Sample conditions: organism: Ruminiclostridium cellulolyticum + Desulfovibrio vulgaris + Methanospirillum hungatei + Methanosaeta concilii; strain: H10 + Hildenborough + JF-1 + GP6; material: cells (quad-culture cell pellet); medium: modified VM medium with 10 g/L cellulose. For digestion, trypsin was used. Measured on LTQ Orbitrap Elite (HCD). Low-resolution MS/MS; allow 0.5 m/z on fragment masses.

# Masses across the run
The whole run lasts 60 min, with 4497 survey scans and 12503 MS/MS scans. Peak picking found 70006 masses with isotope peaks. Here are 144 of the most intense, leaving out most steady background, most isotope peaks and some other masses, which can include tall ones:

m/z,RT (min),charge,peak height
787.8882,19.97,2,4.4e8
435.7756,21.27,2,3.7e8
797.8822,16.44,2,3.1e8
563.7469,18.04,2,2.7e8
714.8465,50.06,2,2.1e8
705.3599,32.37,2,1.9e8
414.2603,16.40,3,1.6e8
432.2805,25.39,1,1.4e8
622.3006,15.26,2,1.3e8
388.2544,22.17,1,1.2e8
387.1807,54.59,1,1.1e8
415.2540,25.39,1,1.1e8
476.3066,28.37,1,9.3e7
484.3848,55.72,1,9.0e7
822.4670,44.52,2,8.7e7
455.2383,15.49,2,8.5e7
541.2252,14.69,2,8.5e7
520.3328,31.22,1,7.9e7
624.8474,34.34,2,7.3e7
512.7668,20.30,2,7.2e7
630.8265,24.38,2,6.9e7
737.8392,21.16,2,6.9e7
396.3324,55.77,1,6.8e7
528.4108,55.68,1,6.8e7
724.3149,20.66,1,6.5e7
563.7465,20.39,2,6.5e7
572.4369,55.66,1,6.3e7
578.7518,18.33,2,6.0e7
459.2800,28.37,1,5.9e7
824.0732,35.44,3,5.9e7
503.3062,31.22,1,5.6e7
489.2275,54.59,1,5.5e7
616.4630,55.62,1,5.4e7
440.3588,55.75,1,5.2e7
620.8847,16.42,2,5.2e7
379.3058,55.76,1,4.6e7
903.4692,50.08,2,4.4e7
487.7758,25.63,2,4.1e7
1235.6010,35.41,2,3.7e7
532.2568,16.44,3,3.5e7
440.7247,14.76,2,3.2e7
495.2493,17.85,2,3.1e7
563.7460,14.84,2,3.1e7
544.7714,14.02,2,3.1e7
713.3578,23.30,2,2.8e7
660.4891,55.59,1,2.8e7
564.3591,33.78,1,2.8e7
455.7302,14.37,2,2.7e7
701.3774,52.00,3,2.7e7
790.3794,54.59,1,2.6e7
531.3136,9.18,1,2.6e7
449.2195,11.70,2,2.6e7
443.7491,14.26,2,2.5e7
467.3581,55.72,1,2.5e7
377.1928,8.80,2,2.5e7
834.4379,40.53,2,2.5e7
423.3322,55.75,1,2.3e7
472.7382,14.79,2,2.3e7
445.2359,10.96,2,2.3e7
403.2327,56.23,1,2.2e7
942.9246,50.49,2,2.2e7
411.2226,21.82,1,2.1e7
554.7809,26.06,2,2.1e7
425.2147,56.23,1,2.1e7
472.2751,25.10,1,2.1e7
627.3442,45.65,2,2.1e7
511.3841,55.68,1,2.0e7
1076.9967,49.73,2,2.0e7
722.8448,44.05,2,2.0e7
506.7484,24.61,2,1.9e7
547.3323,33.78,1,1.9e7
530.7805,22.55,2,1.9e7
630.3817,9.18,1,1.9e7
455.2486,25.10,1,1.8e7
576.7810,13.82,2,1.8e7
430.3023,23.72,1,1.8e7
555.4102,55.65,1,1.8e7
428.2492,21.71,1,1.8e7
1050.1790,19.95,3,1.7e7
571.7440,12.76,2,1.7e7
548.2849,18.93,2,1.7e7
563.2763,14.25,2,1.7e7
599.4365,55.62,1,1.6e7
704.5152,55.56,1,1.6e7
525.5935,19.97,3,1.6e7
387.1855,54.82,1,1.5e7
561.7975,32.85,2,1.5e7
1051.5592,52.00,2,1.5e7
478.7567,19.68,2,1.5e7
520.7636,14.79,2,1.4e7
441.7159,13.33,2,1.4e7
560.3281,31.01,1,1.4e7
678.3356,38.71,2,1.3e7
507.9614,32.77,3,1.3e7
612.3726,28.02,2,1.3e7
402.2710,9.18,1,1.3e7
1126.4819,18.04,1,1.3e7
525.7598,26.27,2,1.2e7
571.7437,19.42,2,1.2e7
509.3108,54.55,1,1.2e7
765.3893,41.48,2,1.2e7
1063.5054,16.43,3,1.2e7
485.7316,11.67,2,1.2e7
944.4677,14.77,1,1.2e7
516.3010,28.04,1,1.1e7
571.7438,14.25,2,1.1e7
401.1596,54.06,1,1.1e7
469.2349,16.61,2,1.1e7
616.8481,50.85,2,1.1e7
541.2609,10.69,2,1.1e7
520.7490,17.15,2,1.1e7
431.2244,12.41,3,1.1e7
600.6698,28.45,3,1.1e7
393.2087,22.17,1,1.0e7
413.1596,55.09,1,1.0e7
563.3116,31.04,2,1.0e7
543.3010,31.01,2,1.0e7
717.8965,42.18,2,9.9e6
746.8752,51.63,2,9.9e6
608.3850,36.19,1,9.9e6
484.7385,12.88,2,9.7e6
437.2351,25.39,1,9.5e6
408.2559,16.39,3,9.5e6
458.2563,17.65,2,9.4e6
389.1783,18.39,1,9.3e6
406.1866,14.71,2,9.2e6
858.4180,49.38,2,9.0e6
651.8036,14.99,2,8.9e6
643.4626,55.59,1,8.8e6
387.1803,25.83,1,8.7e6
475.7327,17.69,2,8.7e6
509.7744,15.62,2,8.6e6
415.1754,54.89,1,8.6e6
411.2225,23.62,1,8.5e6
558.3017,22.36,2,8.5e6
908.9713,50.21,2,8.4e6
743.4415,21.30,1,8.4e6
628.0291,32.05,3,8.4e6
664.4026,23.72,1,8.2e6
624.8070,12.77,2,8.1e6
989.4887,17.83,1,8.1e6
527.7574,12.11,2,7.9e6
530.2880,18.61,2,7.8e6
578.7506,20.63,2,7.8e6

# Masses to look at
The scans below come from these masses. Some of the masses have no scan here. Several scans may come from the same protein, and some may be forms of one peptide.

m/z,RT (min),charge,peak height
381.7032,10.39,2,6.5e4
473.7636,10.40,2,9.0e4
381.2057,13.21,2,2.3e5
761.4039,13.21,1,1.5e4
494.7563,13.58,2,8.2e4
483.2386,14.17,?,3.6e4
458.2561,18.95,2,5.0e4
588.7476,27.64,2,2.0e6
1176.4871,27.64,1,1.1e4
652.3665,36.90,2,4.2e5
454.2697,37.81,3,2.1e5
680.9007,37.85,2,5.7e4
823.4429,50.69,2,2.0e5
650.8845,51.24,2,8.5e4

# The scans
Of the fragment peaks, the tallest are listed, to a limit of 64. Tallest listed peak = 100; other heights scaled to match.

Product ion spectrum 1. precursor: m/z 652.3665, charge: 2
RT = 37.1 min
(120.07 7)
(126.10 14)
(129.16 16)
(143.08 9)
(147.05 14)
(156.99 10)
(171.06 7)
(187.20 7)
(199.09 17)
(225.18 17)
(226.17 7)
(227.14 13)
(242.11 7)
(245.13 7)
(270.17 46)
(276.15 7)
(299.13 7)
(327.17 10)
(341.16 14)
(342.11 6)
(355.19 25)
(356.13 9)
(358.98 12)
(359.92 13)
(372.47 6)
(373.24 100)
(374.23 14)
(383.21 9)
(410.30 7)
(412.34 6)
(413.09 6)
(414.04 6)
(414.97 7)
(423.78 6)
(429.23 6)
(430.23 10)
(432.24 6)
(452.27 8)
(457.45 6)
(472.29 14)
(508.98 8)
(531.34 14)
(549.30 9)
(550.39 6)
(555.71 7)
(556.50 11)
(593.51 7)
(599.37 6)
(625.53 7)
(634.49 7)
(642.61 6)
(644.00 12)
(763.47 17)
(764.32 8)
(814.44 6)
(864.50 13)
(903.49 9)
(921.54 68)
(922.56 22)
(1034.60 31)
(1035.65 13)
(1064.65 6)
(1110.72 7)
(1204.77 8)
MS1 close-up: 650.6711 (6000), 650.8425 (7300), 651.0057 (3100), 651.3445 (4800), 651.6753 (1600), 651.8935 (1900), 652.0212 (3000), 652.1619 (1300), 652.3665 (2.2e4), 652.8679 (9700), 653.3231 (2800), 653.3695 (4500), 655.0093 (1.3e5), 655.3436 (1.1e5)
Proposed peptide: VGIIGTGSFVPEK
Chance of being right: 99%
Also possible: none found
Fragment matches: {"imm F": 120.07, "a2 or y1-H2O": 129.16, "y1": 147.05, "b2": 156.99, "a3": 242.11, "b3": 270.17, "y2": 276.15, "y3-H2O": 355.19, "y3-H2O M+1": 356.13, "y3": 373.24, "y3 M+1": 374.23, "b4": 383.21, "a5": 412.34, "y8-H2O 2+": 423.78, "y9-H2O 2+": 452.27, "y4": 472.29, "y10-H2O 2+": 508.98, "y7": 763.47, "y7 M+1": 764.32, "b9-H2O": 814.44, "y8": 864.50, "y9-H2O": 903.49, "y9": 921.54, "y9 M+1": 922.56, "y10": 1034.60, "y10 M+1": 1035.65, "y12": 1204.77}

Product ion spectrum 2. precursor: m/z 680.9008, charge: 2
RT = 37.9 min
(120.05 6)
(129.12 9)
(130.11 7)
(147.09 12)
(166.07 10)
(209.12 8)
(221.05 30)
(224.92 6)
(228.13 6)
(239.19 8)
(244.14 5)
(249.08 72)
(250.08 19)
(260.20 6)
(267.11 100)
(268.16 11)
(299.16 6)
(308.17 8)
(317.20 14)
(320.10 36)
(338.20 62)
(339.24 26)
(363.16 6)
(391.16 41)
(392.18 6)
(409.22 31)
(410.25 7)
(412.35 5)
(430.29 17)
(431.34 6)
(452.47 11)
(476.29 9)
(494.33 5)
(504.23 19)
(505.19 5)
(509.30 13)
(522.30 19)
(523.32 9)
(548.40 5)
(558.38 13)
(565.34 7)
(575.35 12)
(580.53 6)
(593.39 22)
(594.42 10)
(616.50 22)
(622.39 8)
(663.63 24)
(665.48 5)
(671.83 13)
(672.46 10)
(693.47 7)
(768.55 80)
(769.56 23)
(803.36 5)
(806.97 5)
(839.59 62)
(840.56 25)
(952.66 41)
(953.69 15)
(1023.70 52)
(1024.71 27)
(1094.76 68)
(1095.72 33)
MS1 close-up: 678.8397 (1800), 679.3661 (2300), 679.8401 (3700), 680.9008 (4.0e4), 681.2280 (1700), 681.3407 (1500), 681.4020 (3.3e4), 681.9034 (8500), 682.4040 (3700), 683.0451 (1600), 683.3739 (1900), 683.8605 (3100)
Proposed peptide: EHAALAPLQLGIK
Chance of being right: 99%
Also possible: none found
Fragment matches: {"y1-H2O": 129.12, "y1": 147.09, "a2": 239.19, "b2-H2O": 249.08, "y2": 260.20, "b2": 267.11, "y3-H2O": 299.16, "y3": 317.20, "b3-H2O": 320.10, "b3": 338.20, "b4-H2O": 391.16, "b4": 409.22, "b4 M+1": 410.25, "y4-H2O": 412.35, "y4": 430.29, "y4 M+1": 431.34, "a5": 494.33, "b5-H2O": 504.23, "b5-H2O M+1": 505.19, "b5": 522.30, "y5": 558.38, "a6": 565.34, "b6-H2O": 575.35, "b6": 593.39, "b6 M+1": 594.42, "y12 2+": 616.50, "precursor-H2O 2+": 671.83, "y7": 768.55, "y7 M+1": 769.56, "b8": 803.36, "y8": 839.59, "y8 M+1": 840.56, "y9": 952.66, "y9 M+1": 953.69, "y10": 1023.70, "y10 M+1": 1024.71, "y11": 1094.76, "y11 M+1": 1095.72}

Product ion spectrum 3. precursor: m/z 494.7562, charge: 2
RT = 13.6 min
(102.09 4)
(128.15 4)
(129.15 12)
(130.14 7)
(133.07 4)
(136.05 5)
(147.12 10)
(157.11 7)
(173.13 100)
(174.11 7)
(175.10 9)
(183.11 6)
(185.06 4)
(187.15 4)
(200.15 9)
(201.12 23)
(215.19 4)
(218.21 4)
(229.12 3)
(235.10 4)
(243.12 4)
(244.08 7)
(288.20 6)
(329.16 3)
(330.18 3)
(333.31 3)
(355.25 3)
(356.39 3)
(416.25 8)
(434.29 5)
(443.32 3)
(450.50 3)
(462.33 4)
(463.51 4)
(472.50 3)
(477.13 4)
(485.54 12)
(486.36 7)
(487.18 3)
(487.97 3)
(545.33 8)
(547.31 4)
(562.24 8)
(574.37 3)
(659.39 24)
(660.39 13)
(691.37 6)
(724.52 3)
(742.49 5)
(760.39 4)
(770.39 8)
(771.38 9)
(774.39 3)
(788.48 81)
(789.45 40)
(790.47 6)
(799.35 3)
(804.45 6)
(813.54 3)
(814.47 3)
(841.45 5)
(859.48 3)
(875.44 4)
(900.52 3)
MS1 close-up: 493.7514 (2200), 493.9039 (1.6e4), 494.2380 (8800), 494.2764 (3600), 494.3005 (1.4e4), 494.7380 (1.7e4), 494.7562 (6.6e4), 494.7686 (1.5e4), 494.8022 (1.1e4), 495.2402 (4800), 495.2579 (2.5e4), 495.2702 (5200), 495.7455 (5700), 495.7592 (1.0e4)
Proposed peptide: SIENEQIR
Chance of being right: 99%
Also possible: none found
Fragment matches: {"y1-H2O": 157.11, "a2": 173.13, "y1": 175.10, "b2-H2O": 183.11, "b2": 201.12, "y2": 288.20, "y3": 416.25, "precursor-H2O 2+": 485.54, "y4": 545.33, "y5": 659.39, "y5 M+1": 660.39, "y6-H2O": 770.39, "y6-NH3": 771.38, "y6": 788.48, "y6 M+1": 789.45, "b7": 814.47}

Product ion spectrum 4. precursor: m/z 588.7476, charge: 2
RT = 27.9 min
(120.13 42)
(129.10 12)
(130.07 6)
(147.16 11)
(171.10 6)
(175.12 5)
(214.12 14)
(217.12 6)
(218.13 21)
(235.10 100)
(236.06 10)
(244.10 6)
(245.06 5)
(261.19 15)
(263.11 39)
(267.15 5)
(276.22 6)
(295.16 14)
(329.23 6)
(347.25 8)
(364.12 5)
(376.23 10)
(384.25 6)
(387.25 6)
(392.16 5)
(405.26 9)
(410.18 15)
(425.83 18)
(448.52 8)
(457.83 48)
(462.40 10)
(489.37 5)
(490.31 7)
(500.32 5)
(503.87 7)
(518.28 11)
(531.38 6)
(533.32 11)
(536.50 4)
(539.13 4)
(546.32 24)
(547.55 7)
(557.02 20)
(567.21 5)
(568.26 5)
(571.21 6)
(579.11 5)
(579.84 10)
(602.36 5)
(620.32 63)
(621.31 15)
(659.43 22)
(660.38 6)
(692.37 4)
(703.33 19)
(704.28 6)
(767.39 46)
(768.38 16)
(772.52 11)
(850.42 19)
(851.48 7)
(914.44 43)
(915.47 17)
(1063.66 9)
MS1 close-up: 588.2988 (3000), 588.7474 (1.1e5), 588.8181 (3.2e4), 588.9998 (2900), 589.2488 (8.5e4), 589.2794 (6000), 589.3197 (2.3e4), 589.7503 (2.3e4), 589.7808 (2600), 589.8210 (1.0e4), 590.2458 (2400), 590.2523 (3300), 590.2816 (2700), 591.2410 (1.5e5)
Proposed peptide: DFFM[Oxidation]SADEAK
Chance of being right: 99%
Also possible: none found
Fragment matches: {"imm F": 120.13, "y1-H2O": 129.10, "y1": 147.16, "y2": 218.13, "a2": 235.10, "b2": 263.11, "y5 2+": 267.15, "y3-H2O": 329.23, "y3": 347.25, "y7 2+": 384.25, "b3-H2O": 392.16, "b3": 410.18, "y8 2+": 457.83, "y4": 462.40, "y9 2+": 531.38, "y5": 533.32, "b4-H2O": 539.13, "precursor-H2O 2+": 579.84, "y6-H2O": 602.36, "y6": 620.32, "y6 M+1": 621.31, "y7": 767.39, "y7 M+1": 768.38, "y8": 914.44, "y8 M+1": 915.47}

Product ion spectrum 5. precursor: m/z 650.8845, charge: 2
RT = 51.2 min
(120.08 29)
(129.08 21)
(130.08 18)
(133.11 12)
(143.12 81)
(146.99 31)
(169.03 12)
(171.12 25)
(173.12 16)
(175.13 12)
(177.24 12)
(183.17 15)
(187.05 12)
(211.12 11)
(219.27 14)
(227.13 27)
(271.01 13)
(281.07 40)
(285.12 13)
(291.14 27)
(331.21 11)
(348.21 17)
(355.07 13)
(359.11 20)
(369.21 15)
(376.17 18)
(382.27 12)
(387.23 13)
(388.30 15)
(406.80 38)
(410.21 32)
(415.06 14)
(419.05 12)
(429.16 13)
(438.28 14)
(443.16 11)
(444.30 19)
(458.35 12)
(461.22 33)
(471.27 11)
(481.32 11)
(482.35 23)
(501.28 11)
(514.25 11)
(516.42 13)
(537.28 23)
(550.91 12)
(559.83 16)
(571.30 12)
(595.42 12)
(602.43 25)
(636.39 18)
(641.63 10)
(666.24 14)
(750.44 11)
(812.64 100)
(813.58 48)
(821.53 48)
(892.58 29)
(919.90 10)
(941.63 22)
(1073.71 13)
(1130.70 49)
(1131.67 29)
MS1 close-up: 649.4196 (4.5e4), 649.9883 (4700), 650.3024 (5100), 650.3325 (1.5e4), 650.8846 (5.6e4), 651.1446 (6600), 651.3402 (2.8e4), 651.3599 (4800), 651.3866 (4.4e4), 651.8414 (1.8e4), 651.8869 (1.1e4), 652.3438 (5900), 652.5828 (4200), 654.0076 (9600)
Proposed peptide: GIGGGFPLSALLAK
Chance of being right: 99%
Also possible: none found
Fragment matches: {"imm F": 120.08, "y1-H2O": 129.08, "a2": 143.12, "y1": 146.99, "b2": 171.12, "b4": 285.12, "y3": 331.21, "y8 2+": 406.80, "y4": 444.30, "a6": 461.22, "b6-H2O": 471.27, "y6": 602.43, "y8": 812.64, "y8 M+1": 813.58, "y9-H2O": 941.63, "y11": 1073.71, "y12": 1130.70, "y12 M+1": 1131.67}

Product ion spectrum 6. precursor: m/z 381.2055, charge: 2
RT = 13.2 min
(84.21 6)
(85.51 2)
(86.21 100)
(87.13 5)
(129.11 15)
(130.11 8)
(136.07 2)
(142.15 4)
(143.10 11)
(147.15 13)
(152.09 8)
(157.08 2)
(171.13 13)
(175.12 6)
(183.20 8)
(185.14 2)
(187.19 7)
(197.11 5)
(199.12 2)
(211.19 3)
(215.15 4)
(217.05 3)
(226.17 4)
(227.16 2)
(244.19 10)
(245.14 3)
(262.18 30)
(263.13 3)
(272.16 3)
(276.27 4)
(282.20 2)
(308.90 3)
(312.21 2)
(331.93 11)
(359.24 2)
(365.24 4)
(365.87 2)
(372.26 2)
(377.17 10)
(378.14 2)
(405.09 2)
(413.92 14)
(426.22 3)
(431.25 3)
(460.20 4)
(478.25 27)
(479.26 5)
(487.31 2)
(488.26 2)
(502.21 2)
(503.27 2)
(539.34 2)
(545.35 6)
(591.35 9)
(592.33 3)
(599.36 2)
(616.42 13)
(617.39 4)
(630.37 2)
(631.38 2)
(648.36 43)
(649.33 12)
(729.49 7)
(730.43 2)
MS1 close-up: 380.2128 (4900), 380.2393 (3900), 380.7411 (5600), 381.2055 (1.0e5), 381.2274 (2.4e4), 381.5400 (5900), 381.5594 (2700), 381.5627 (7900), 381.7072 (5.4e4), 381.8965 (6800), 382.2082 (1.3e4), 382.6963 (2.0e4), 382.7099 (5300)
Proposed peptide: LGITDDK
Chance of being right: 98%
Also possible: none found
Fragment matches: {"y1-H2O": 129.11, "a2": 143.10, "y1": 147.15, "b2": 171.13, "y2-H2O": 244.19, "y2": 262.18, "y3-H2O": 359.24, "y3": 377.17, "y3 M+1": 378.14, "y4-H2O": 460.20, "y4": 478.25, "y4 M+1": 479.26, "y5": 591.35, "y5 M+1": 592.33, "y6-H2O": 630.37, "y6": 648.36, "y6 M+1": 649.33}

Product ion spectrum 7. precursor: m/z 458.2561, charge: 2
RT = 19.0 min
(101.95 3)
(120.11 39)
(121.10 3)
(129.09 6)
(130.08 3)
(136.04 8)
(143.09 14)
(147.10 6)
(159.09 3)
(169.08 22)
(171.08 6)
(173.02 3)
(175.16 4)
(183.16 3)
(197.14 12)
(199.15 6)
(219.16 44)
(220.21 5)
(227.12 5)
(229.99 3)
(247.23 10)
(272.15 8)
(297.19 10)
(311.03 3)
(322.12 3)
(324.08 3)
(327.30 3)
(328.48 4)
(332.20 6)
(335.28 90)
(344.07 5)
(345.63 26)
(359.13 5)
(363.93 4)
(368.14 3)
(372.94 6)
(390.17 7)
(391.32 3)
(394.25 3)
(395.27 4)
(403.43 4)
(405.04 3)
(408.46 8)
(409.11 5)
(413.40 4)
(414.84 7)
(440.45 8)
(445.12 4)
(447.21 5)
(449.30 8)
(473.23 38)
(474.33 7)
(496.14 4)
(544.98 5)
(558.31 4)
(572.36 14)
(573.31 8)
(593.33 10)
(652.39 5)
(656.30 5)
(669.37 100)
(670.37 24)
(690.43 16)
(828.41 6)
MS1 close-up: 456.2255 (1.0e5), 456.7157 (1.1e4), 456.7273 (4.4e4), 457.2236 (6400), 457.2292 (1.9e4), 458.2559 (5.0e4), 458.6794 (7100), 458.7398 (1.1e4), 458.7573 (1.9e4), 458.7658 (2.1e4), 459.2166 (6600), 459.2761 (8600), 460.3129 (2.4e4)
Proposed peptide: VFPVNSPR
Chance of being right: 99%
Also possible: none found
Fragment matches: {"imm F": 120.11, "y1": 175.16, "a2": 219.16, "b2": 247.23, "y2": 272.15, "y6 2+": 335.28, "y3": 359.13, "precursor-H2O 2+": 449.30, "y4": 473.23, "y4 M+1": 474.33, "y5": 572.36, "y6-NH3": 652.39, "y6": 669.37, "y6 M+1": 670.37}

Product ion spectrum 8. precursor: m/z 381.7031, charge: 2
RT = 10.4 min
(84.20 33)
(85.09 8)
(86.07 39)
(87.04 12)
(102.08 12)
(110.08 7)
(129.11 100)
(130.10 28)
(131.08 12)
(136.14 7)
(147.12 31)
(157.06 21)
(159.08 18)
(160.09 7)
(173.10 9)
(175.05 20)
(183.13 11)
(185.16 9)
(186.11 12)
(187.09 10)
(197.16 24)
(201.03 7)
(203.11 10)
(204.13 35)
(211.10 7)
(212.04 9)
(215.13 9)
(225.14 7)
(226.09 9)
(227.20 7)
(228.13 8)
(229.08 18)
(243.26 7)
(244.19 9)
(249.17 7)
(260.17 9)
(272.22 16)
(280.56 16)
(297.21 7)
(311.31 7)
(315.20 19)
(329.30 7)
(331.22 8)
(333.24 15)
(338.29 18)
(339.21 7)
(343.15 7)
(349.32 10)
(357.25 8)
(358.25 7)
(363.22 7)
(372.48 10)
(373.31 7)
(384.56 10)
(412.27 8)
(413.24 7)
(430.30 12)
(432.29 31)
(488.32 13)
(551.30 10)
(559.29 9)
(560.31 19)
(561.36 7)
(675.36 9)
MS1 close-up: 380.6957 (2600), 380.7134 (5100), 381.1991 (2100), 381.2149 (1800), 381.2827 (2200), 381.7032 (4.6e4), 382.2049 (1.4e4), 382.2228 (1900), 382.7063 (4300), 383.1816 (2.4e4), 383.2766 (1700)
Proposed peptide: SDKVEGK
Chance of being right: 99%
Also possible: none found
Fragment matches: {"y1-H2O": 129.11, "y1": 147.12, "a2": 175.05, "b2-H2O": 185.16, "y2-H2O or b2-NH3": 186.11, "b2": 203.11, "y2": 204.13, "y3-H2O": 315.20, "b3": 331.22, "y3": 333.24, "y6 2+": 338.29, "b4-H2O": 412.27, "b4": 430.30, "y4": 432.29, "b5": 559.29, "y5": 560.31, "y5 M+1": 561.36, "y6": 675.36}

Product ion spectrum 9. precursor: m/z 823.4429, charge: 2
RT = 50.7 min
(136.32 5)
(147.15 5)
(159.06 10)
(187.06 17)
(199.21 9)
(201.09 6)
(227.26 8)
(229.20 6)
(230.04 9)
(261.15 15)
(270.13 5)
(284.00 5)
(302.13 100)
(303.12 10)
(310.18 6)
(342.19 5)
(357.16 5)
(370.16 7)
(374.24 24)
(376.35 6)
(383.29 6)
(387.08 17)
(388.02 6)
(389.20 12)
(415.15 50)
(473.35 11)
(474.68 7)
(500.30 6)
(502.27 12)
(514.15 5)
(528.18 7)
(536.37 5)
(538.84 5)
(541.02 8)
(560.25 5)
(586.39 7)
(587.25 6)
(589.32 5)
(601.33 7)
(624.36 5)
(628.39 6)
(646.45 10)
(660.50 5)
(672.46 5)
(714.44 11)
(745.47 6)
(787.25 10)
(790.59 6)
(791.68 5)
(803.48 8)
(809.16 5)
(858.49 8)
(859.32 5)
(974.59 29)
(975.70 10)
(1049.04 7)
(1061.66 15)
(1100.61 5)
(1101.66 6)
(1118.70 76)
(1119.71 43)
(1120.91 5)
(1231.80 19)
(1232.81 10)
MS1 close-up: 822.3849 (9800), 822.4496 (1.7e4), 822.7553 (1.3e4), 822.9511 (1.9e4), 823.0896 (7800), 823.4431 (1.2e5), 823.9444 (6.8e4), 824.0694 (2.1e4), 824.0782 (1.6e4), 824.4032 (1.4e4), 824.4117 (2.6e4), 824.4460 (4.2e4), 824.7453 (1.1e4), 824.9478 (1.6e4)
Proposed peptide: DADLIGSPYQLVLGGK
Chance of being right: 99%
Also possible: none found
Fragment matches: {"y1": 147.15, "a2": 159.06, "b2": 187.06, "y3": 261.15, "b3": 302.13, "y4-NH3": 357.16, "y4": 374.24, "b4": 415.15, "y5": 473.35, "a5": 500.30, "b5": 528.18, "y6": 586.39, "b7": 672.46, "y7": 714.44, "y9": 974.59, "y9 M+1": 975.70, "y10": 1061.66, "y11-H2O": 1100.61, "y11-NH3": 1101.66, "y11": 1118.70, "y11 M+1": 1119.71, "y12": 1231.80, "y12 M+1": 1232.81}

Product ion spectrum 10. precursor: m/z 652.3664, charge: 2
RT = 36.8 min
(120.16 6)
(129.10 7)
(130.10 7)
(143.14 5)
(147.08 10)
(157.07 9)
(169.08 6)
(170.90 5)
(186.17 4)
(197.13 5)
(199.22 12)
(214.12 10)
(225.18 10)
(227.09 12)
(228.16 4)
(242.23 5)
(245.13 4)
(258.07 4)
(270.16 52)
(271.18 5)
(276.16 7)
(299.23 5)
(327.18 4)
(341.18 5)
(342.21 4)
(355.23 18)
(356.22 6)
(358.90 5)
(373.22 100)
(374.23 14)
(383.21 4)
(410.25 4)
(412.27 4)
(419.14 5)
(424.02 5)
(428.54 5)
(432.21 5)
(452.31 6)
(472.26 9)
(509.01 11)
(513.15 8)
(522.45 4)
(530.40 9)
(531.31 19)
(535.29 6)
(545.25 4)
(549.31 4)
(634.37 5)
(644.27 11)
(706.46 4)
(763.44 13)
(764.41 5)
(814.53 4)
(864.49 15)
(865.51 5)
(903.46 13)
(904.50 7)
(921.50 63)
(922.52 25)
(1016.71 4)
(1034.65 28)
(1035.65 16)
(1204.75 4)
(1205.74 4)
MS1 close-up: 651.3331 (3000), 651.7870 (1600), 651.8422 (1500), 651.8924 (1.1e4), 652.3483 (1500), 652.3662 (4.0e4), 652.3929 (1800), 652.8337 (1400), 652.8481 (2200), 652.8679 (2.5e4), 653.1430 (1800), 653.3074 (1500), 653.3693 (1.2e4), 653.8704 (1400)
The same precursor as scan 1 and at about the same time. Recurring here: scan 1's y2, y3, y4, y7, y8, y9, y10 and y12.
Proposed peptide: VGIIGTGSFVPEK
Chance of being right: 99%
Also possible: none found
Fragment matches: {"imm F": 120.16, "y1": 147.08, "b2": 157.07, "a3": 242.23, "y2-H2O": 258.07, "b3": 270.16, "y2": 276.16, "a4 or y3-H2O": 355.23, "y3": 373.22, "y3 M+1": 374.23, "b4": 383.21, "a5": 412.27, "y4": 472.26, "y10-H2O 2+": 509.01, "y6": 706.46, "y7": 763.44, "y7 M+1": 764.41, "b9-H2O": 814.53, "y8": 864.49, "y8 M+1": 865.51, "y9-H2O": 903.46, "y9": 921.50, "y9 M+1": 922.52, "y10": 1034.65, "y10 M+1": 1035.65, "y12": 1204.75, "y12 M+1": 1205.74}

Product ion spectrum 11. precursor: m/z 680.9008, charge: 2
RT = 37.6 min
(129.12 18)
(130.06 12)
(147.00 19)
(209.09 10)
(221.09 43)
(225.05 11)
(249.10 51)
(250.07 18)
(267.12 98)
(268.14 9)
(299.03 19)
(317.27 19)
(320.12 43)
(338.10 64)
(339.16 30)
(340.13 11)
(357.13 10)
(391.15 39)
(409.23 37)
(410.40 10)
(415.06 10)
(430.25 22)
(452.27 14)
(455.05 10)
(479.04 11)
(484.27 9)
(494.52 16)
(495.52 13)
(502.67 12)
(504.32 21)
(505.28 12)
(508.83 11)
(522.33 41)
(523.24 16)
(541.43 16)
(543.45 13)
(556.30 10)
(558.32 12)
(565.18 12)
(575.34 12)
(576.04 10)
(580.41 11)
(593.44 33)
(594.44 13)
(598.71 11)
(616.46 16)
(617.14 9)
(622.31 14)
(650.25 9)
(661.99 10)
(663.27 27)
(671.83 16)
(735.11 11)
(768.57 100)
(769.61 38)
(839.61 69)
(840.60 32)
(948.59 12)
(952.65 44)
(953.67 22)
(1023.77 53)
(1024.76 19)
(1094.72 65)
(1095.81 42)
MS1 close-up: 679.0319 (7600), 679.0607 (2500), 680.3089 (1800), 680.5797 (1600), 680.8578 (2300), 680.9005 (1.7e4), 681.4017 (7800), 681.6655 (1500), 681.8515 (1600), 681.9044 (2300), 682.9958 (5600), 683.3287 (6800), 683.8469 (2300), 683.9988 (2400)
Same precursor as scan 2 and at about the same time. Shared peaks include scan 2's y4, y5, y7, y8, y9, y10, y11 and y12 2+.
Proposed peptide: EHAALAPLQLGIK
Chance of being right: 99%
Also possible: none found
Fragment matches: {"y1-H2O": 129.12, "b2-H2O": 249.10, "b2": 267.12, "y3": 317.27, "b3-H2O": 320.12, "b3": 338.10, "b4-H2O": 391.15, "b4": 409.23, "b4 M+1": 410.40, "y4": 430.25, "b5-H2O": 504.32, "b5": 522.33, "b5 M+1": 523.24, "y5": 558.32, "b6-H2O": 575.34, "b6": 593.44, "b6 M+1": 594.44, "y12 2+": 616.46, "precursor-H2O 2+": 671.83, "y7": 768.57, "y7 M+1": 769.61, "y8": 839.61, "y8 M+1": 840.60, "y9": 952.65, "y9 M+1": 953.67, "y10": 1023.77, "y10 M+1": 1024.76, "y11": 1094.72, "y11 M+1": 1095.81}

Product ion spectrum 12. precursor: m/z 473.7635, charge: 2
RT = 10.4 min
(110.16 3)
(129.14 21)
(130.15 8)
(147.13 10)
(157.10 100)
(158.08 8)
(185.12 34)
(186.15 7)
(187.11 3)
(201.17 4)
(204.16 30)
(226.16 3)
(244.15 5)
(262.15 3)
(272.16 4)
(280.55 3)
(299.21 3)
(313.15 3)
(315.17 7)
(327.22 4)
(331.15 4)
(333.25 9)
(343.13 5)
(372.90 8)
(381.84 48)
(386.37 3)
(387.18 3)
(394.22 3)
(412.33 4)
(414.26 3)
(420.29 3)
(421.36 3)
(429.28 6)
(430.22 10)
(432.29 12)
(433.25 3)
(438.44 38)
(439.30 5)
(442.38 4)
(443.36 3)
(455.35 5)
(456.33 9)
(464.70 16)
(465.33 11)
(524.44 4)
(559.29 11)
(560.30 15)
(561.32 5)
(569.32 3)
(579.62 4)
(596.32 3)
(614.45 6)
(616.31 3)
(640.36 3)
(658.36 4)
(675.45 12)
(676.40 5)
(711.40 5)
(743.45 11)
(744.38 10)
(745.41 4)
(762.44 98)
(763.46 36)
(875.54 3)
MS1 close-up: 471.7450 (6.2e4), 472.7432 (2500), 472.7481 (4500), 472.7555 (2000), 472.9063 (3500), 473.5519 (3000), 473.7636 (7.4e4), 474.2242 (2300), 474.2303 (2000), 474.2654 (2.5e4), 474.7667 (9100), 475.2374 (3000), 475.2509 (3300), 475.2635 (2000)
Against scan 8, this peptide measures about 184.12 Da heavier. The two peak together, so the shorter may have broken off the longer in the ion source. Recurring here: that scan's y1, y2, y3, y4, y5 and y6. Moved by the same mass: that scan's b2 to 387.18 (b4 here), b4 to 614.45 (b6 here), b5 to 743.45 (b7 here).
Proposed peptide: ALSDKVEGK
Chance of being right: 99%
Also possible: none found
Fragment matches: {"y1-H2O": 129.14, "y1": 147.13, "a2": 157.10, "b2": 185.12, "y2": 204.16, "a3": 244.15, "b3": 272.16, "y3-H2O": 315.17, "y3": 333.25, "y7 2+": 381.84, "b4": 387.18, "y4-H2O": 414.26, "y4": 432.29, "y4 M+1": 433.25, "y8 2+": 438.44, "precursor-H2O 2+": 464.70, "y5": 560.30, "y5 M+1": 561.32, "b6-H2O": 596.32, "b6": 614.45, "y6-NH3": 658.36, "y6": 675.45, "y6 M+1": 676.40, "b7": 743.45, "y7": 762.44, "y7 M+1": 763.46, "y8": 875.54}

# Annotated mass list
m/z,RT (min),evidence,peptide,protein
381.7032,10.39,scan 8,SDKVEGK,Aconitate hydratase (B8I485)
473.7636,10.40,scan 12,ALSDKVEGK,Aconitate hydratase (B8I485)
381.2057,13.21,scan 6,LGITDDK,fabH
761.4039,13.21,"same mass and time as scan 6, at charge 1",LGITDDK,fabH
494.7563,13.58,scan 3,SIENEQIR,rplS
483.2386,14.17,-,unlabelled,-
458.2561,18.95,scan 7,VFPVNSPR,rplS
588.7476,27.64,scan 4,DFFM[Oxidation]SADEAK,clpP
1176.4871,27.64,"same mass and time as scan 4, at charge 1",DFFM[Oxidation]SADEAK,clpP
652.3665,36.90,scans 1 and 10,VGIIGTGSFVPEK,fabH
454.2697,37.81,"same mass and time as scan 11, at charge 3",EHAALAPLQLGIK,Aconitate hydratase (B8I485)
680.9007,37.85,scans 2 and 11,EHAALAPLQLGIK,Aconitate hydratase (B8I485)
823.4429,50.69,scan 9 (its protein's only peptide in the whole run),DADLIGSPYQLVLGGK,proS (rests on one peptide)
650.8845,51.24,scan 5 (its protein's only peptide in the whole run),GIGGGFPLSALLAK,Aminotransferase class-III (B8I2H1) (rests on one peptide)

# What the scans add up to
- Scans 1, 6 and 10: 2 peptides of Beta-ketoacyl-[acyl-carrier-protein] synthase III (fabH, B8I7Q5). These scans cover residues 8-20 and 271-277 of its 332 residues.
- Scans 2, 8, 11 and 12: 3 peptides of Aconitate hydratase (Ccel_2176, B8I485). These scans cover residues 460-468 and 536-548 of its 642 residues.
- Scans 3 and 7: 2 peptides of Large ribosomal subunit protein bL19 (rplS, B8I7T6). These scans cover residues 6-13 and 72-79 of its 116 residues.